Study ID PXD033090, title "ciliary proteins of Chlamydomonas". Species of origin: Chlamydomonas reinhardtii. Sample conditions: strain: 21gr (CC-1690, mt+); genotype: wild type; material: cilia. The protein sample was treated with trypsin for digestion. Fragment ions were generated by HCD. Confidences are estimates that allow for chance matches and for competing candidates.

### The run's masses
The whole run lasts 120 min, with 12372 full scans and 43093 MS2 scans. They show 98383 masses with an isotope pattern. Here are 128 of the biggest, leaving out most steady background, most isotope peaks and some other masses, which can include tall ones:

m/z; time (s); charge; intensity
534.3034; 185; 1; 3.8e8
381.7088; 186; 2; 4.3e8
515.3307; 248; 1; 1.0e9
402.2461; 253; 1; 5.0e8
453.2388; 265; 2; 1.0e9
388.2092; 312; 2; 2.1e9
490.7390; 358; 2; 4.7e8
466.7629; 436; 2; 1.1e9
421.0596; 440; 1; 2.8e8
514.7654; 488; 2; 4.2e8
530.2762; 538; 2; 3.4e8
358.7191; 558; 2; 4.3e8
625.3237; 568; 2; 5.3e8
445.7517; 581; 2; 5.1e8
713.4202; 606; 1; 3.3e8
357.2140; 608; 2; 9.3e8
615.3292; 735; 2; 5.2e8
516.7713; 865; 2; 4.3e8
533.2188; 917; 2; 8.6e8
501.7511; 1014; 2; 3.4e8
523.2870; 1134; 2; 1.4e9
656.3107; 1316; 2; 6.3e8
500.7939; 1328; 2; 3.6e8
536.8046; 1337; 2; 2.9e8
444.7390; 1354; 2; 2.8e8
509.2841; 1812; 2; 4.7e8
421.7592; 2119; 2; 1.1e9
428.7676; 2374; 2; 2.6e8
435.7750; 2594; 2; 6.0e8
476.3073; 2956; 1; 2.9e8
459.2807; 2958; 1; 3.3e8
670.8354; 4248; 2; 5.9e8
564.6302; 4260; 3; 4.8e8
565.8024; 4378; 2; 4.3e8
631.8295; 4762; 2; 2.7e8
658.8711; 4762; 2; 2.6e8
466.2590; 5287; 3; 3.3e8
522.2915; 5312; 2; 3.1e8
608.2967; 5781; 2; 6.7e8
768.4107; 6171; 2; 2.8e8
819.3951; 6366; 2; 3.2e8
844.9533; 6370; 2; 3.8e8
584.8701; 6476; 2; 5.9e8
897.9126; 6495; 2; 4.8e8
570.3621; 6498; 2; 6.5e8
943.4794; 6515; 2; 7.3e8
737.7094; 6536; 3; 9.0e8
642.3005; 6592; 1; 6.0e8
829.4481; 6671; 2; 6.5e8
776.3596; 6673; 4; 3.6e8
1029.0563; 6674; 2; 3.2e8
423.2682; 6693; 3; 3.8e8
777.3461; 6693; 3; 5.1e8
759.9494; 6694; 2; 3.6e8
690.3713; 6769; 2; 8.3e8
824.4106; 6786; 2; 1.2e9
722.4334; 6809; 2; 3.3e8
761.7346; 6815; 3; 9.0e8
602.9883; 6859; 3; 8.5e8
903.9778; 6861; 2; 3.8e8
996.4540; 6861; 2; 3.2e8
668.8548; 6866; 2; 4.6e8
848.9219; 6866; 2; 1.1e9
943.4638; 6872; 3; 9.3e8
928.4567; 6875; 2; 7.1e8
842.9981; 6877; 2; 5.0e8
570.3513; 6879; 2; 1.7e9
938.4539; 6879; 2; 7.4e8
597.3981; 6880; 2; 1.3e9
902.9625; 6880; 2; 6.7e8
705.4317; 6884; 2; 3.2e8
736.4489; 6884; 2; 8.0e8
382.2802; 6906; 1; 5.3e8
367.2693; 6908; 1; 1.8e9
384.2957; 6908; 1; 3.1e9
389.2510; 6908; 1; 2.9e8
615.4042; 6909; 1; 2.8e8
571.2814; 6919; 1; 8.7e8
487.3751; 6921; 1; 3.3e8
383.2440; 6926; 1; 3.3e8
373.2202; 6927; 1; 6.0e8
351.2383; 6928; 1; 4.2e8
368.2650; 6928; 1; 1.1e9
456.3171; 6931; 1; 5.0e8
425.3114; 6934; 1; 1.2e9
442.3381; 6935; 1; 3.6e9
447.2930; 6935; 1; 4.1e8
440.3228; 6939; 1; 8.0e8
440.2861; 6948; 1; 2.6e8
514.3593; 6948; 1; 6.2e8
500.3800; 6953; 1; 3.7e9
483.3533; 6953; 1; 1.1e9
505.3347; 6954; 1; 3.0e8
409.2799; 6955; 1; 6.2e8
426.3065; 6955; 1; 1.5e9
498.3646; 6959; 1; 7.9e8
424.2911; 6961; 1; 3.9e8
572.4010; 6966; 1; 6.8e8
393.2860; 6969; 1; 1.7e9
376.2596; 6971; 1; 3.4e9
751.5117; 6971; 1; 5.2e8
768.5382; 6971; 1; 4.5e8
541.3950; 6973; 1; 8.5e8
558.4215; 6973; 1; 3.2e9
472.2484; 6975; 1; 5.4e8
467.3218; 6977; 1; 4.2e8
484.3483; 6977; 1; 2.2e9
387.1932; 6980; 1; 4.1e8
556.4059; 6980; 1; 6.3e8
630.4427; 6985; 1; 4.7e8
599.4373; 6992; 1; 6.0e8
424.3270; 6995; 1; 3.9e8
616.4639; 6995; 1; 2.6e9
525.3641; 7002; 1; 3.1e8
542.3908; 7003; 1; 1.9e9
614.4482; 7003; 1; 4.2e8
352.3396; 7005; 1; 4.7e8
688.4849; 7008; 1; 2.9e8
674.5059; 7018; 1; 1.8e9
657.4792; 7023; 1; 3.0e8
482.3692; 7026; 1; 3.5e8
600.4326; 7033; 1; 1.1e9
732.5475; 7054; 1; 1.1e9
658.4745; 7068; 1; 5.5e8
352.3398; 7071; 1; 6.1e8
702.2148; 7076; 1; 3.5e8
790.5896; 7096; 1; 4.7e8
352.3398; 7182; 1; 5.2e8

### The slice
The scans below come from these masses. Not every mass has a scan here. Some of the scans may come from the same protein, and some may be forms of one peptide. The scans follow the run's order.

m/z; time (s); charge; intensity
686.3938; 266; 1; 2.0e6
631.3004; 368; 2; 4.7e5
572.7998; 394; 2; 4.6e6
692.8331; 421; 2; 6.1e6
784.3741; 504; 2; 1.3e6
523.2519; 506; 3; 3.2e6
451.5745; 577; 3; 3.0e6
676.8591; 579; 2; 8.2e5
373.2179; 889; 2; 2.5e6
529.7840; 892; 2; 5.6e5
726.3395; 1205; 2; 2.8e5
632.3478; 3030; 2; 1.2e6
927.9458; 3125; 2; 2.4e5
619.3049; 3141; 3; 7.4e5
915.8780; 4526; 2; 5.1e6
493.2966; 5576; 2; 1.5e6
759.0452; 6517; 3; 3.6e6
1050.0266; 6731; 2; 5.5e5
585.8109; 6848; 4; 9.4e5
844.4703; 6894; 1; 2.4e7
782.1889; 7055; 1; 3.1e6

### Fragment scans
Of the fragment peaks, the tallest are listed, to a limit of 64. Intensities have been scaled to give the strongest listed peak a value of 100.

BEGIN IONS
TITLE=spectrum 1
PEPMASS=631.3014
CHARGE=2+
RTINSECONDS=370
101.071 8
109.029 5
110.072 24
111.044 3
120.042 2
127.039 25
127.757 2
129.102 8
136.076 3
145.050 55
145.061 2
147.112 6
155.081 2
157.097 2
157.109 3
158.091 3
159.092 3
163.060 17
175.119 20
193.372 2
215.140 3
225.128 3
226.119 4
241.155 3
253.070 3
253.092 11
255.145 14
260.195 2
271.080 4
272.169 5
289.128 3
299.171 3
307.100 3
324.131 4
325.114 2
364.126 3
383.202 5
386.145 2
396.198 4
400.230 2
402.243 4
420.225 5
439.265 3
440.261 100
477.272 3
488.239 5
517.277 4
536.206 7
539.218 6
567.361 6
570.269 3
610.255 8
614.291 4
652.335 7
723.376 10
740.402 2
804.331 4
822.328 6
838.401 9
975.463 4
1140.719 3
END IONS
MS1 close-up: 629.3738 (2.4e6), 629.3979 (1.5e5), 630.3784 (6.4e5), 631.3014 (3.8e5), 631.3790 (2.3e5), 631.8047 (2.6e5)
Suggested sequence: ASQHDAPDPAPR
Confidence: 99%
Not ruled out: none
From: Uncharacterized protein (CHLRE_01g009850v5, A0A2K3E5B7)
Assignments: y1 (175.12); y2 (272.17); y4 (440.26); y6 (652.34); y7 (723.38); y8 (838.40); y9 (975.46); y9^2 (488.24); b5 (539.22); b6 (610.26); b8 (822.33); y1-18 (157.11); y1-17 (158.09); y2-17 (255.15); b8-18 (804.33); int(HD) (253.09); int(HDA) (324.13); imm. Q (101.07); imm. H (110.07)

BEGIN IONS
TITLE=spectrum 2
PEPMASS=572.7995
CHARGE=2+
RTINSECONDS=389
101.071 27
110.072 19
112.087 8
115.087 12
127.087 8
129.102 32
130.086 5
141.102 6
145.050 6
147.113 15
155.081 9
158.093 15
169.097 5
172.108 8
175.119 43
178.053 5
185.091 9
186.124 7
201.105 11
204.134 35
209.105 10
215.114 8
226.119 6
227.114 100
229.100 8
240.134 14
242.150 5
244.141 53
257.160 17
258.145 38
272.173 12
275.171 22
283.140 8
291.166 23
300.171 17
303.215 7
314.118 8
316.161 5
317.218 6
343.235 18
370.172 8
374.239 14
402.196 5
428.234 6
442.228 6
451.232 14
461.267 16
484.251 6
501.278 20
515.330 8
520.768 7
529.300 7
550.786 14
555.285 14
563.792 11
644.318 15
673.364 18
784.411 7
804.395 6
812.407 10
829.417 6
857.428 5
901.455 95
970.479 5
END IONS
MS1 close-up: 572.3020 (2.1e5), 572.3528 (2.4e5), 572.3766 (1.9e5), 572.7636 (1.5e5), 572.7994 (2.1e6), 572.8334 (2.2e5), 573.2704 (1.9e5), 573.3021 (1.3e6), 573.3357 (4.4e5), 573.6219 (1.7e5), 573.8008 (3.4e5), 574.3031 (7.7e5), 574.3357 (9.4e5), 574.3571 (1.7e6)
Suggested sequence: SRPMTAPATGR
Confidence: 99%
Not ruled out: none
From: Uncharacterized protein (CHLRE_01g009850v5, A0A2K3E5B7)
Assignments: y1 (175.12); y5 (501.28); y7 (673.36); y9 (901.46); y9^2 (451.23); b2 (244.14); b6 (644.32); b8 (812.41); b10 (970.48); y1-17 (158.09); y2-17 (215.11); y3-17 (316.16); y5-17 (484.25); y6-17 (555.29); y9-18^2 (442.23); y10-17^2 (520.77); b2-17 (227.11); a8 (784.41); parent-18^2 (563.79); int(AP-28) (141.10); int(AP) (169.10); int(PM-28) (201.11); int(PM) (229.10); int(APA) (240.13); imm. R-17 (112.09)

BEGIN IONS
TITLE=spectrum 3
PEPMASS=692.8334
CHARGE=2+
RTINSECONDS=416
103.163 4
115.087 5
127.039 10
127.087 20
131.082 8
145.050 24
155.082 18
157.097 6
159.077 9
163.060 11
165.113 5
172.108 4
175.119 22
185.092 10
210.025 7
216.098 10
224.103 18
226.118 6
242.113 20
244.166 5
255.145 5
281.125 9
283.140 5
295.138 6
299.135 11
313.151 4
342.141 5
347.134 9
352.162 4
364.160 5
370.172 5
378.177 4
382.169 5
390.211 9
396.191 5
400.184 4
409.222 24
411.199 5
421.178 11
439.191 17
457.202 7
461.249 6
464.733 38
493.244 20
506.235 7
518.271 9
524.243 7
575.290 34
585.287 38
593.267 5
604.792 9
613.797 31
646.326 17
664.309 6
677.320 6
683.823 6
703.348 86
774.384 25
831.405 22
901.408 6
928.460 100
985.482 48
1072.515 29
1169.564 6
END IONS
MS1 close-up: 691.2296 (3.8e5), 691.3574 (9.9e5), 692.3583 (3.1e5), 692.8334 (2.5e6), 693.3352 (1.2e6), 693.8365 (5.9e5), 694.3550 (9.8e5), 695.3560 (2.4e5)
Suggested sequence: SAGPSGPGAGAGGAGGTR
Confidence: 99%
Not ruled out: none
From: Uncharacterized protein (CHLRE_01g009850v5, A0A2K3E5B7)
Assignments: y1 (175.12); y4 (390.21); y5 (461.25); y6 (518.27); y7 (575.29); y8 (646.33); y9 (703.35); y10 (774.38); y11 (831.41); y12 (928.46); y12^2 (464.73); y13 (985.48); y13^2 (493.24); y14 (1072.52); y15 (1169.56); y15^2 (585.29); y16^2 (613.80); b2 (159.08); b3 (216.10); b4 (313.15); b5 (400.18); b6 (457.20); y16-18^2 (604.79); b4-18 (295.14); b5-18 (382.17); b6-18 (439.19); b8-18 (593.27); b9-18 (664.31); a2 (131.08); parent-18^2 (683.82); int(GP-28) (127.09); int(GP) (155.08); int(PS-28) (157.10); int(PS) (185.09); int(GPS-18) (224.10); int(AGP) (226.12); int(GPS) (242.11); int(GPGA) (283.14); int(GPSG) (299.14); int(PGAGAG) (411.20)

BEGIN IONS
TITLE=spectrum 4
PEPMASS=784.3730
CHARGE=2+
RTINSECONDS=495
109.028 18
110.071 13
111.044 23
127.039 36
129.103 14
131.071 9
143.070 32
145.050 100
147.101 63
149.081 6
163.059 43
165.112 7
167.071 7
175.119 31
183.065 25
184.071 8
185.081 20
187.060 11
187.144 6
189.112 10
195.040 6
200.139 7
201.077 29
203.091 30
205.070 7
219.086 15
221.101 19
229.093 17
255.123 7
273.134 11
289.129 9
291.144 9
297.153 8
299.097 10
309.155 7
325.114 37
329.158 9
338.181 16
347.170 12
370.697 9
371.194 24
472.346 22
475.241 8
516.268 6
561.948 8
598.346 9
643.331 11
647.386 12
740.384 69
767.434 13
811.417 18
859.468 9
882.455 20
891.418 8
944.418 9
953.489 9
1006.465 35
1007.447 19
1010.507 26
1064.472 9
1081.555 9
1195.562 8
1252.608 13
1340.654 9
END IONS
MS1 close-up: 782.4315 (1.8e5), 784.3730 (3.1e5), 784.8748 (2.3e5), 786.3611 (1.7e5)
Suggested sequence: NNSGGGAGAAAPPAHYR
Confidence: 99%
Not ruled out: none
From: Uncharacterized protein (CHLRE_01g009850v5, A0A2K3E5B7)
Assignments: y1 (175.12); y2 (338.18); y3 (475.24); y5 (643.33); y6 (740.38); y7 (811.42); y8 (882.46); y9 (953.49); y10 (1010.51); y11 (1081.56); y14 (1252.61); b2 (229.09); b3-17 (299.10); imm. H (110.07)

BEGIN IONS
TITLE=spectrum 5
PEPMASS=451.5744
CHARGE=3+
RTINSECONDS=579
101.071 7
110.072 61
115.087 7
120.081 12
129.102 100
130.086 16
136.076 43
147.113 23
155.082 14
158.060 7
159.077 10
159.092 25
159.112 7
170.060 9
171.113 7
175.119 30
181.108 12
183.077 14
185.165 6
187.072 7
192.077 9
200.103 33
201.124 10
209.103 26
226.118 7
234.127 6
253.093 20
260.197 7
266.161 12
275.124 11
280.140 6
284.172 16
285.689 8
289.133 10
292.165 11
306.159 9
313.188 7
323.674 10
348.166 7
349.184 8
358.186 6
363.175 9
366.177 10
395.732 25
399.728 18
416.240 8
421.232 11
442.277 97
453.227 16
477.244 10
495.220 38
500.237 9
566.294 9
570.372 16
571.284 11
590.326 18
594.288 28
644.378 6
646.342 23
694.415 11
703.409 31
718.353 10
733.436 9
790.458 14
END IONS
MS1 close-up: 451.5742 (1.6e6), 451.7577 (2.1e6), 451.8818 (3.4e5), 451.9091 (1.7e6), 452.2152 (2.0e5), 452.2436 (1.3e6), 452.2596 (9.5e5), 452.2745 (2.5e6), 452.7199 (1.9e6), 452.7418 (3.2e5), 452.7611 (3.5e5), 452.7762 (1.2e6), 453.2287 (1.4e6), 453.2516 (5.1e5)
Suggested sequence: HDLEVLPQHHK
Confidence: 99%
Not ruled out: none
From: Uncharacterized protein (CHLRE_01g009850v5, A0A2K3E5B7)
Assignments: y1 (147.11); y2 (284.17); y3 (421.23); y5 (646.34); y5^2 (323.67); b2 (253.09); b3 (366.18); b4 (495.22); b5 (594.29); y1-18 (129.10); y1-17 (130.09); y2-18 (266.16); b3-18 (348.17); a5 (566.29); int(PQH) (363.18); int(PQHH) (500.24); imm. Q (101.07); imm. H (110.07)

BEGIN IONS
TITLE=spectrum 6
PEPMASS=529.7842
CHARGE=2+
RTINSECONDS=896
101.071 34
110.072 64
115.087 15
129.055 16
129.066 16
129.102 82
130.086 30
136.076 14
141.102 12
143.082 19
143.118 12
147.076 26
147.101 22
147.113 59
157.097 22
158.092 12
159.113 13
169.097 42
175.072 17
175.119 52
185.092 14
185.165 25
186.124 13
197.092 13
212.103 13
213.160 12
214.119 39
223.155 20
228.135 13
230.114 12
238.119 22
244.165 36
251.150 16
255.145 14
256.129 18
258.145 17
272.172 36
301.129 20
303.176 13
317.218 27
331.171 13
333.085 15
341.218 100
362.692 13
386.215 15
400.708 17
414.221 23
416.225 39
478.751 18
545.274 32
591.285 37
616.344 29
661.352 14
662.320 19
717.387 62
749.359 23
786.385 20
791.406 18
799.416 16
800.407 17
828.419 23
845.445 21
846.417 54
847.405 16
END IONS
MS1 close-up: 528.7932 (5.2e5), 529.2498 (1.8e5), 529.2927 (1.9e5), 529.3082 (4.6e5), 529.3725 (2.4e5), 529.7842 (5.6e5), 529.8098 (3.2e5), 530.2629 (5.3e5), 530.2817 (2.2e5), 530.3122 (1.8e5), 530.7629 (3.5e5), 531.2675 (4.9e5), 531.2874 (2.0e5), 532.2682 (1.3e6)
Suggested sequence: GGVQTSLGSPR
Confidence: 95%
Not ruled out: none
From: Uncharacterized protein (CHLRE_03g201600v5, A0A2K3DZC0)
Assignments: y1 (175.12); y2 (272.17); y4 (416.23); y6 (616.34); y7 (717.39); y8 (845.45); b3 (214.12); y1-17 (158.09); y2-17 (255.15); y8-17 (828.42); y8-18^2 (414.22); a3 (186.12); int(SLG) (258.15); imm. Q (101.07)

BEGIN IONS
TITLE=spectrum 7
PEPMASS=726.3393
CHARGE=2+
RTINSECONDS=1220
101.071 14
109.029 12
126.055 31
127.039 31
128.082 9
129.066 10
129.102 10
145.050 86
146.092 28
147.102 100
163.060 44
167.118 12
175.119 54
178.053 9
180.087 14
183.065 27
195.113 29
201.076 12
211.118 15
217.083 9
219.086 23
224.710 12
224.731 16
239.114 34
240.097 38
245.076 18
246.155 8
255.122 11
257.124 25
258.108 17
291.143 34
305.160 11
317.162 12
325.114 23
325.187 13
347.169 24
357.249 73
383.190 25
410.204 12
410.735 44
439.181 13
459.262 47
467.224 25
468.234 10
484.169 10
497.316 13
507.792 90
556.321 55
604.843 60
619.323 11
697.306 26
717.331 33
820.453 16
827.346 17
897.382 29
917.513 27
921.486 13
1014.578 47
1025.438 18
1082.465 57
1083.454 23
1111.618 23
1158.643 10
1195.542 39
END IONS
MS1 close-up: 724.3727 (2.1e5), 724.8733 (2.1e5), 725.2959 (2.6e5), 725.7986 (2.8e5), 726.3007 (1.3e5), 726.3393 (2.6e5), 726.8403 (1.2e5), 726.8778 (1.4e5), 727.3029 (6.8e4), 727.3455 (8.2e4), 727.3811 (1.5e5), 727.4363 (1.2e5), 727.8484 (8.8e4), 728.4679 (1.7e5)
Suggested sequence: QQLGGAAEYC(cam)QAR
Confidence: 99%
Not ruled out: none
From: Uncharacterized protein (CHLRE_01g009850v5, A0A2K3E5B7)
Assignments: y1 (175.12); y2 (246.16); y5 (697.31); y7 (897.38); y9 (1025.44); y10 (1082.47); y11 (1195.54); b2 (257.12); b2-18 (239.11); b2-17 (240.10); b4-17 (410.20); b5-17 (467.22); a1 (101.07); parent-18^2 (717.33)
Likely co-fragmented peptide: DEPPPPPPEPPKR, charge 2, m/z 726.88; its peaks: b2 (245.08); b4 (439.18); y4 (497.32); y8 (917.51); y10 (1111.62)

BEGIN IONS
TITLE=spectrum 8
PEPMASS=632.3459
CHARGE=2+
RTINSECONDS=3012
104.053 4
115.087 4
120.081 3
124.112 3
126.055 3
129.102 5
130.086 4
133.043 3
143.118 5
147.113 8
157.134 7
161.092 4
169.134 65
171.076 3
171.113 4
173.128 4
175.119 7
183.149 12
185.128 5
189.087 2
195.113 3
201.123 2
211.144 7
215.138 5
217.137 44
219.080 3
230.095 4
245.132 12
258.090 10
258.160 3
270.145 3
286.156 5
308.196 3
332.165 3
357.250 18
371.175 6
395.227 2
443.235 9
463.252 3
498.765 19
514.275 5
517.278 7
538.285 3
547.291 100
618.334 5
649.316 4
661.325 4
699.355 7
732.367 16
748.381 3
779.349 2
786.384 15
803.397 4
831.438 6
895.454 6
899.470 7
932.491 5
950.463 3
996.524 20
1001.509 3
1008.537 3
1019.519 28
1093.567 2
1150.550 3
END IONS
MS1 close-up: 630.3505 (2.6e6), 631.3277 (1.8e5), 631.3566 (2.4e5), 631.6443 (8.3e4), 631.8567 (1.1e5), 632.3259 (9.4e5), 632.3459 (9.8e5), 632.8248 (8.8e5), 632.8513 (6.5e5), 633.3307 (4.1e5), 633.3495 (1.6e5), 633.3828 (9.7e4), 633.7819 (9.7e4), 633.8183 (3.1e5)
Suggested sequence: GLPPLSGQAPGGGR
Confidence: 99%
Not ruled out: none
From: Uncharacterized protein (CHLRE_01g009850v5, A0A2K3E5B7)
Assignments: y1 (175.12); y5 (443.24); y6 (514.28); y8 (699.36); y9 (786.38); y10 (899.47); y11 (996.52); y11^2 (498.77); y12 (1093.57); y12^2 (547.29); b2 (171.11); y12-18^2 (538.29); a2 (143.12); int(LPP) (308.20); int(PPLS) (395.23)

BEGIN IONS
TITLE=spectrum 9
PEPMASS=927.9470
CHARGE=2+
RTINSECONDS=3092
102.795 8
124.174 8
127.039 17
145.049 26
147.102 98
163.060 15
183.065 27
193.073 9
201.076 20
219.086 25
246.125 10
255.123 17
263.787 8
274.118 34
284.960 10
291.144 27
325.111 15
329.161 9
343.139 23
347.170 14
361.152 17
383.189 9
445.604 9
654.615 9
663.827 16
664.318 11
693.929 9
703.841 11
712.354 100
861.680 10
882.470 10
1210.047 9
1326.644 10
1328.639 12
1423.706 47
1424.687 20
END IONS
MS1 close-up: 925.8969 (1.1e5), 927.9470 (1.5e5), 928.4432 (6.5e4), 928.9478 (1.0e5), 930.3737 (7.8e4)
Suggested sequence: SWSAPPMESPRPEQQK
Confidence: 90%
Not ruled out: none
From: Uncharacterized protein (CHLRE_01g009850v5, A0A2K3E5B7)
Assignments: y7 (882.47); y11 (1326.64); y11^2 (663.83); y12 (1423.71); y12^2 (712.35); b2 (274.12); b3 (361.15); y12-17^2 (703.84); b3-18 (343.14); a2 (246.13)

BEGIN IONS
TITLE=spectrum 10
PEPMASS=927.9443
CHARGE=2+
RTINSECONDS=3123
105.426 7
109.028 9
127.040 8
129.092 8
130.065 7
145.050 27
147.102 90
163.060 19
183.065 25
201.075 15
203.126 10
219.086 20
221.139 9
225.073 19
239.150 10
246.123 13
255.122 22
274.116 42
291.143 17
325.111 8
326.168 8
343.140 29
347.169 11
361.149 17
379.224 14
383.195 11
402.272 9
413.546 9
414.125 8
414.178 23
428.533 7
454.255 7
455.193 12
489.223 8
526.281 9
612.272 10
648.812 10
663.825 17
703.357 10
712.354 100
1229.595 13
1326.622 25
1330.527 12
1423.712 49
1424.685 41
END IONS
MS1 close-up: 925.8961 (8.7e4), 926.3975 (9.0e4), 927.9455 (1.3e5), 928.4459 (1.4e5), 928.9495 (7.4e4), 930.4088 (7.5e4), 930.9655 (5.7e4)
The same precursor as scan 9. The peaks in common include that scan's b2, b3, y11, y11^2, y12 and y12^2.
Suggested sequence: SWSAPPMESPRPEQQK
Confidence: 90%
Not ruled out: none
From: Uncharacterized protein (CHLRE_01g009850v5, A0A2K3E5B7)
Assignments: y10 (1229.60); y11 (1326.62); y11^2 (663.83); y12 (1423.71); y12^2 (712.35); b2 (274.12); b3 (361.15); y12-18^2 (703.36); b3-18 (343.14); b4-18 (414.18); a2 (246.12); int(PPME) (455.19)

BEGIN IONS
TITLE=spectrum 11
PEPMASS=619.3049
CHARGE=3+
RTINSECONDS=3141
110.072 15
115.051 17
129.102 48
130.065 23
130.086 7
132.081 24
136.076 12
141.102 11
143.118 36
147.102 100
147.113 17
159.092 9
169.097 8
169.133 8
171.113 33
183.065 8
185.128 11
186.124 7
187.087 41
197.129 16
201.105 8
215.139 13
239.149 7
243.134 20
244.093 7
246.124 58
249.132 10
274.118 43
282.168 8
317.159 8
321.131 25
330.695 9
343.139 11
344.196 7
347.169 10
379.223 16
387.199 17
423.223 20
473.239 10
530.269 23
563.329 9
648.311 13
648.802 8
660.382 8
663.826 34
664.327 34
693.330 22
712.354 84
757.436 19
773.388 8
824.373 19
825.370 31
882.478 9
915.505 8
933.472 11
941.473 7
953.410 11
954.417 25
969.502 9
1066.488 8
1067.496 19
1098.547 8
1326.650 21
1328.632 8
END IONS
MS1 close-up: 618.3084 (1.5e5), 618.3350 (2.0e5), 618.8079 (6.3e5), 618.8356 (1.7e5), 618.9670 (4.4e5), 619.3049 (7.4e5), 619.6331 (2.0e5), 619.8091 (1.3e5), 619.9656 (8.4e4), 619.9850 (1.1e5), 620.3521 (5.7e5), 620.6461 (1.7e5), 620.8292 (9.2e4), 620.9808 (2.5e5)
Suggested sequence: SWSAPPMESPRPEQQK as its M+1 isotope
Confidence: 90%
Not ruled out: none
From: Uncharacterized protein (CHLRE_01g009850v5, A0A2K3E5B7)
Assignments: y1 (147.11); y7 (882.48); y8 (969.50); y9 (1098.55); y11 (1326.65); y11^2 (663.83); y12^2 (712.35); b2 (274.12); y1-18 (129.10); y1-17 (130.09); b3-18 (343.14); a2 (246.12); imm. W (159.09); y11^2 M+1 (664.33)

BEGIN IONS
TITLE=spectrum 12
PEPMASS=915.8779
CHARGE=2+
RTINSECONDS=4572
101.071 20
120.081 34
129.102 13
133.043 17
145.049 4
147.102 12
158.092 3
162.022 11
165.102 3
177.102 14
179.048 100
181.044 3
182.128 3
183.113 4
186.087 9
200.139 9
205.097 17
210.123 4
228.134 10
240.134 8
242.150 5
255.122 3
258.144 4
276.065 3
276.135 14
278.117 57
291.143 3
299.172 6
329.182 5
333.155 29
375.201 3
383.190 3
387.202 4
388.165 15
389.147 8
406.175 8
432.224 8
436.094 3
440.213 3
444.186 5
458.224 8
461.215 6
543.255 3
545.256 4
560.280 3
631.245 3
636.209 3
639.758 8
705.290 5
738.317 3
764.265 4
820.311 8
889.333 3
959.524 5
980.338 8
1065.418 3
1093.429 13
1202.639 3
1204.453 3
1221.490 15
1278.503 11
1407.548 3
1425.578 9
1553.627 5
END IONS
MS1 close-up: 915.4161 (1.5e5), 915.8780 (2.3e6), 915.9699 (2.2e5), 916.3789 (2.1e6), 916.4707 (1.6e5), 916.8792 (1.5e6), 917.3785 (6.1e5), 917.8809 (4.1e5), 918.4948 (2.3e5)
Suggested sequence: unidentified

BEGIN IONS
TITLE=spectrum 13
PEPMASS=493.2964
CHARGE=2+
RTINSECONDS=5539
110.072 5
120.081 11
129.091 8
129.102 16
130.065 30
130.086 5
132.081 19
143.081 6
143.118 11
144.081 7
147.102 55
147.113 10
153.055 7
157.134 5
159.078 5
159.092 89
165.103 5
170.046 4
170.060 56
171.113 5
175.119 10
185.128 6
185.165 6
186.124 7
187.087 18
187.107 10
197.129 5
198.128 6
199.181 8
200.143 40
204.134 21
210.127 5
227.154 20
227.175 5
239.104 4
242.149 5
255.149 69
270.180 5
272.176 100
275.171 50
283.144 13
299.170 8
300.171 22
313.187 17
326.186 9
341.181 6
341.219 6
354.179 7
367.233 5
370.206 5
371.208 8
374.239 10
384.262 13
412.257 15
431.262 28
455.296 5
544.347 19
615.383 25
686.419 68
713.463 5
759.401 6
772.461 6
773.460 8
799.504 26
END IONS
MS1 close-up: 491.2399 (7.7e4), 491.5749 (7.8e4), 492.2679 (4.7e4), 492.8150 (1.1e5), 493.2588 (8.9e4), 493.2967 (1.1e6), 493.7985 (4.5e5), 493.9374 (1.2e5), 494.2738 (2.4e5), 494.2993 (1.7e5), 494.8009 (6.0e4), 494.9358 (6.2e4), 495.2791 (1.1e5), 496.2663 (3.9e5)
Suggested sequence: WLAALGVAGK
Confidence: 99%
Not ruled out: none
From: Uncharacterized protein (CHLRE_01g009850v5, A0A2K3E5B7)
Assignments: y1 (147.11); y2 (204.13); y3 (275.17); y4 (374.24); y5 (431.26); y6 (544.35); y7 (615.38); y8 (686.42); y9 (799.50); b2 (300.17); b3 (371.21); y1-18 (129.10); y1-17 (130.09); y2-18 (186.12); y2-17 (187.11); a2 (272.18); int(AA) (143.08); int(LG-28) (143.12); int(LA-28) (157.13); int(LG) (171.11); int(LA) (185.13); int(ALG) (242.15); int(LGV) (270.18); int(AALG) (313.19); int(ALGV) (341.22); imm. W (159.09)

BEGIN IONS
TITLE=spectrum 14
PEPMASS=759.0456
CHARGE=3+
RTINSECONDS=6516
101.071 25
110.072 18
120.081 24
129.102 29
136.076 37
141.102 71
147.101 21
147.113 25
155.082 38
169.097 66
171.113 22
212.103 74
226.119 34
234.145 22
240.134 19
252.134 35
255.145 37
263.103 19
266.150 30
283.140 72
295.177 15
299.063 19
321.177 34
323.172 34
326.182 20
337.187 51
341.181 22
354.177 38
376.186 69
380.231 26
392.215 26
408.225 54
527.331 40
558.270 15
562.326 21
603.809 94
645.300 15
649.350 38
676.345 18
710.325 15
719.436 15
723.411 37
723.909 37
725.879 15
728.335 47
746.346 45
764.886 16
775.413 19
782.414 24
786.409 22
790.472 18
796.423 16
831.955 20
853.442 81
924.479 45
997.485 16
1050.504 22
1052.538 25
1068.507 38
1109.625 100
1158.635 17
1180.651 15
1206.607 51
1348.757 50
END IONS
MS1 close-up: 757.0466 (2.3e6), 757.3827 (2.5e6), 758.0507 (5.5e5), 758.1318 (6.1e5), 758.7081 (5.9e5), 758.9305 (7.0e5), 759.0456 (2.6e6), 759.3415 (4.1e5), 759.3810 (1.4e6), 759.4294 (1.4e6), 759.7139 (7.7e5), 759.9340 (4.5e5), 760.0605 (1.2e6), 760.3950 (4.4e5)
Suggested sequence: TPQFGGASPPGAPGGAAGFSGLASSK as its M+1 isotope
Confidence: 99%
Not ruled out: none
From: Uncharacterized protein (CHLRE_01g009850v5, A0A2K3E5B7)
Assignments: y1 (147.11); y2 (234.15); y3 (321.18); y4 (392.22); y6 (562.33); y7 (649.35); y8 (796.42); y9 (853.44); y10 (924.48); y12 (1052.54); y14 (1206.61); y14^2 (603.81); y18^2 (764.89); b8 (746.35); b11 (997.49); b12 (1068.51); y1-18 (129.10); b8-18 (728.34); b12-18 (1050.50); a2 (171.11); int(PGG) (212.10); int(PGA) (226.12); int(PPG) (252.13); int(GAPG) (283.14); int(PPGA) (323.17); int(PGGAA) (354.18); int(PQFGGA) (558.27); imm. Q (101.07); imm. F (120.08)

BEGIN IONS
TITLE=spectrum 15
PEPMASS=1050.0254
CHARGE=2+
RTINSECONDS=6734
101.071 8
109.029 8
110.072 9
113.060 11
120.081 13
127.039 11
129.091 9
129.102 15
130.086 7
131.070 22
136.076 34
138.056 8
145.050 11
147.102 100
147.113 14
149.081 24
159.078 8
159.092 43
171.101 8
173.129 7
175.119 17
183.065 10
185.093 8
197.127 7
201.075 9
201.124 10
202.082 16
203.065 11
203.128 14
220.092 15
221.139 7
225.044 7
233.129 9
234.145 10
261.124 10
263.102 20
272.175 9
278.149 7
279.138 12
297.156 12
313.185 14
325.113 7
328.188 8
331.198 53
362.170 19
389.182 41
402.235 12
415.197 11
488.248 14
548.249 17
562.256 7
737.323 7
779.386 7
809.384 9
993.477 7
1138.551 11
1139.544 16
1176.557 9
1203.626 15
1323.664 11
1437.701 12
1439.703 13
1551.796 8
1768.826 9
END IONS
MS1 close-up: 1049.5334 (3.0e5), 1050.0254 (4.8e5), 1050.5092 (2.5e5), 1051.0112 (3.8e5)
Suggested sequence: FDVWLDALSGNHQAAAAPSK as its M+1 isotope
Confidence: 60%
Not ruled out: FDVWLDALSGN(deam)HQAAAAPSK, 20%; FDVWLDALSGNHQ(deam)AAAAPSK, 5%
From: Uncharacterized protein (CHLRE_01g009850v5, A0A2K3E5B7)
Assignments (first sequence): y1 (147.11); y2 (234.15); y3 (331.20); y4 (402.24); y12 (1138.55); y15 (1437.70); b2 (263.10); b3 (362.17); b4 (548.25); y1-18 (129.10); y1-17 (130.09); y3-18 (313.19); int(WLD) (415.20); imm. Q (101.07); imm. H (110.07); imm. F (120.08); imm. W (159.09)

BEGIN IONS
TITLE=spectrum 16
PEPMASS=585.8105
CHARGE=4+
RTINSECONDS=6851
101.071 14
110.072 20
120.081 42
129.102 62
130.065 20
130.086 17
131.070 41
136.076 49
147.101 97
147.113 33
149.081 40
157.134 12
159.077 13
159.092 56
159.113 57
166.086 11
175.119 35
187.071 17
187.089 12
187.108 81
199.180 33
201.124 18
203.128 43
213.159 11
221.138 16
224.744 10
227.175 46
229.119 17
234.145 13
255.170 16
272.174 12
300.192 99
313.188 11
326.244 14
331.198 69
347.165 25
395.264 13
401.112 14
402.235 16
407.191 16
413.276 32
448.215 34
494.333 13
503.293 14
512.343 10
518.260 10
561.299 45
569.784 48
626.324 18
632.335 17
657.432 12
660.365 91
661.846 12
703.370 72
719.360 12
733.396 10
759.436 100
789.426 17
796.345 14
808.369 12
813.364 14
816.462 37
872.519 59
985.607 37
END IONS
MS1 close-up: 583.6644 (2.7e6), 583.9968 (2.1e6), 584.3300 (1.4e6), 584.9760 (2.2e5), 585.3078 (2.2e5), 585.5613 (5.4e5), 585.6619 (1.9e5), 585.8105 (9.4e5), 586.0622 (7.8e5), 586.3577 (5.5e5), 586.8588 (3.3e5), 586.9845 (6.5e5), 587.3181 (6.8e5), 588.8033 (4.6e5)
Suggested sequence: IKFDVWLDALSGNHQAAAAPSK as its M+1 isotope
Confidence: 90%
Not ruled out: none
From: Uncharacterized protein (CHLRE_01g009850v5, A0A2K3E5B7)
Assignments: y1 (147.11); y2 (234.15); y3 (331.20); y4 (402.24); y12^2 (569.78); y13^2 (626.32); y14^2 (661.85); y15^2 (719.36); b6 (789.43); y1-18 (129.10); y1-17 (130.09); y3-18 (313.19); imm. Q (101.07); imm. H (110.07); imm. F (120.08); imm. W (159.09)

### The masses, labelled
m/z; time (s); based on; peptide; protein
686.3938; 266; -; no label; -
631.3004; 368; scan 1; ASQHDAPDPAPR; Uncharacterized protein (A0A2K3E5B7)
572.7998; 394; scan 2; SRPMTAPATGR; Uncharacterized protein (A0A2K3E5B7)
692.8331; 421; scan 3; SAGPSGPGAGAGGAGGTR; Uncharacterized protein (A0A2K3E5B7)
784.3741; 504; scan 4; NNSGGGAGAAAPPAHYR; Uncharacterized protein (A0A2K3E5B7)
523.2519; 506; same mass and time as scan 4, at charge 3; NNSGGGAGAAAPPAHYR; Uncharacterized protein (A0A2K3E5B7)
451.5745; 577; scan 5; HDLEVLPQHHK; Uncharacterized protein (A0A2K3E5B7)
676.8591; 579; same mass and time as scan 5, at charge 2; HDLEVLPQHHK; Uncharacterized protein (A0A2K3E5B7)
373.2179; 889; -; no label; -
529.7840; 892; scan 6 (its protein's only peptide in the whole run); GGVQTSLGSPR; Uncharacterized protein (A0A2K3DZC0) (rests on one peptide)
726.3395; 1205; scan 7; QQLGGAAEYC(cam)QAR; Uncharacterized protein (A0A2K3E5B7)
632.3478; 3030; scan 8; GLPPLSGQAPGGGR; Uncharacterized protein (A0A2K3E5B7)
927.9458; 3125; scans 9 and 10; SWSAPPMESPRPEQQK; Uncharacterized protein (A0A2K3E5B7)
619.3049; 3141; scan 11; SWSAPPMESPRPEQQK as its M+1 isotope; Uncharacterized protein (A0A2K3E5B7)
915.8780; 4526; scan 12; no label; -
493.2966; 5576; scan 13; WLAALGVAGK; Uncharacterized protein (A0A2K3E5B7)
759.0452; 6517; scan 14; TPQFGGASPPGAPGGAAGFSGLASSK as its M+1 isotope; Uncharacterized protein (A0A2K3E5B7)
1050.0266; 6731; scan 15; FDVWLDALSGNHQAAAAPSK as its M+1 isotope (uncertain); Uncharacterized protein (A0A2K3E5B7)
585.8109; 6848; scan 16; IKFDVWLDALSGNHQAAAAPSK as its M+1 isotope; Uncharacterized protein (A0A2K3E5B7)
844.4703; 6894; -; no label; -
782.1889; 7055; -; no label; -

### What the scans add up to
- Scans 1, 2, 3, 4, 5, 7, 8, 9, 10, 11, 13, 14, 15 and 16: 12 peptides of Uncharacterized protein (CHLRE_01g009850v5, A0A2K3E5B7). These scans cover residues 58-73, 83-94, 511-521, 648-661, 708-729, 747-757, 884-893, 1019-1036, 1087-1112, 1114-1130 and 1191-1203 of its 1216 residues.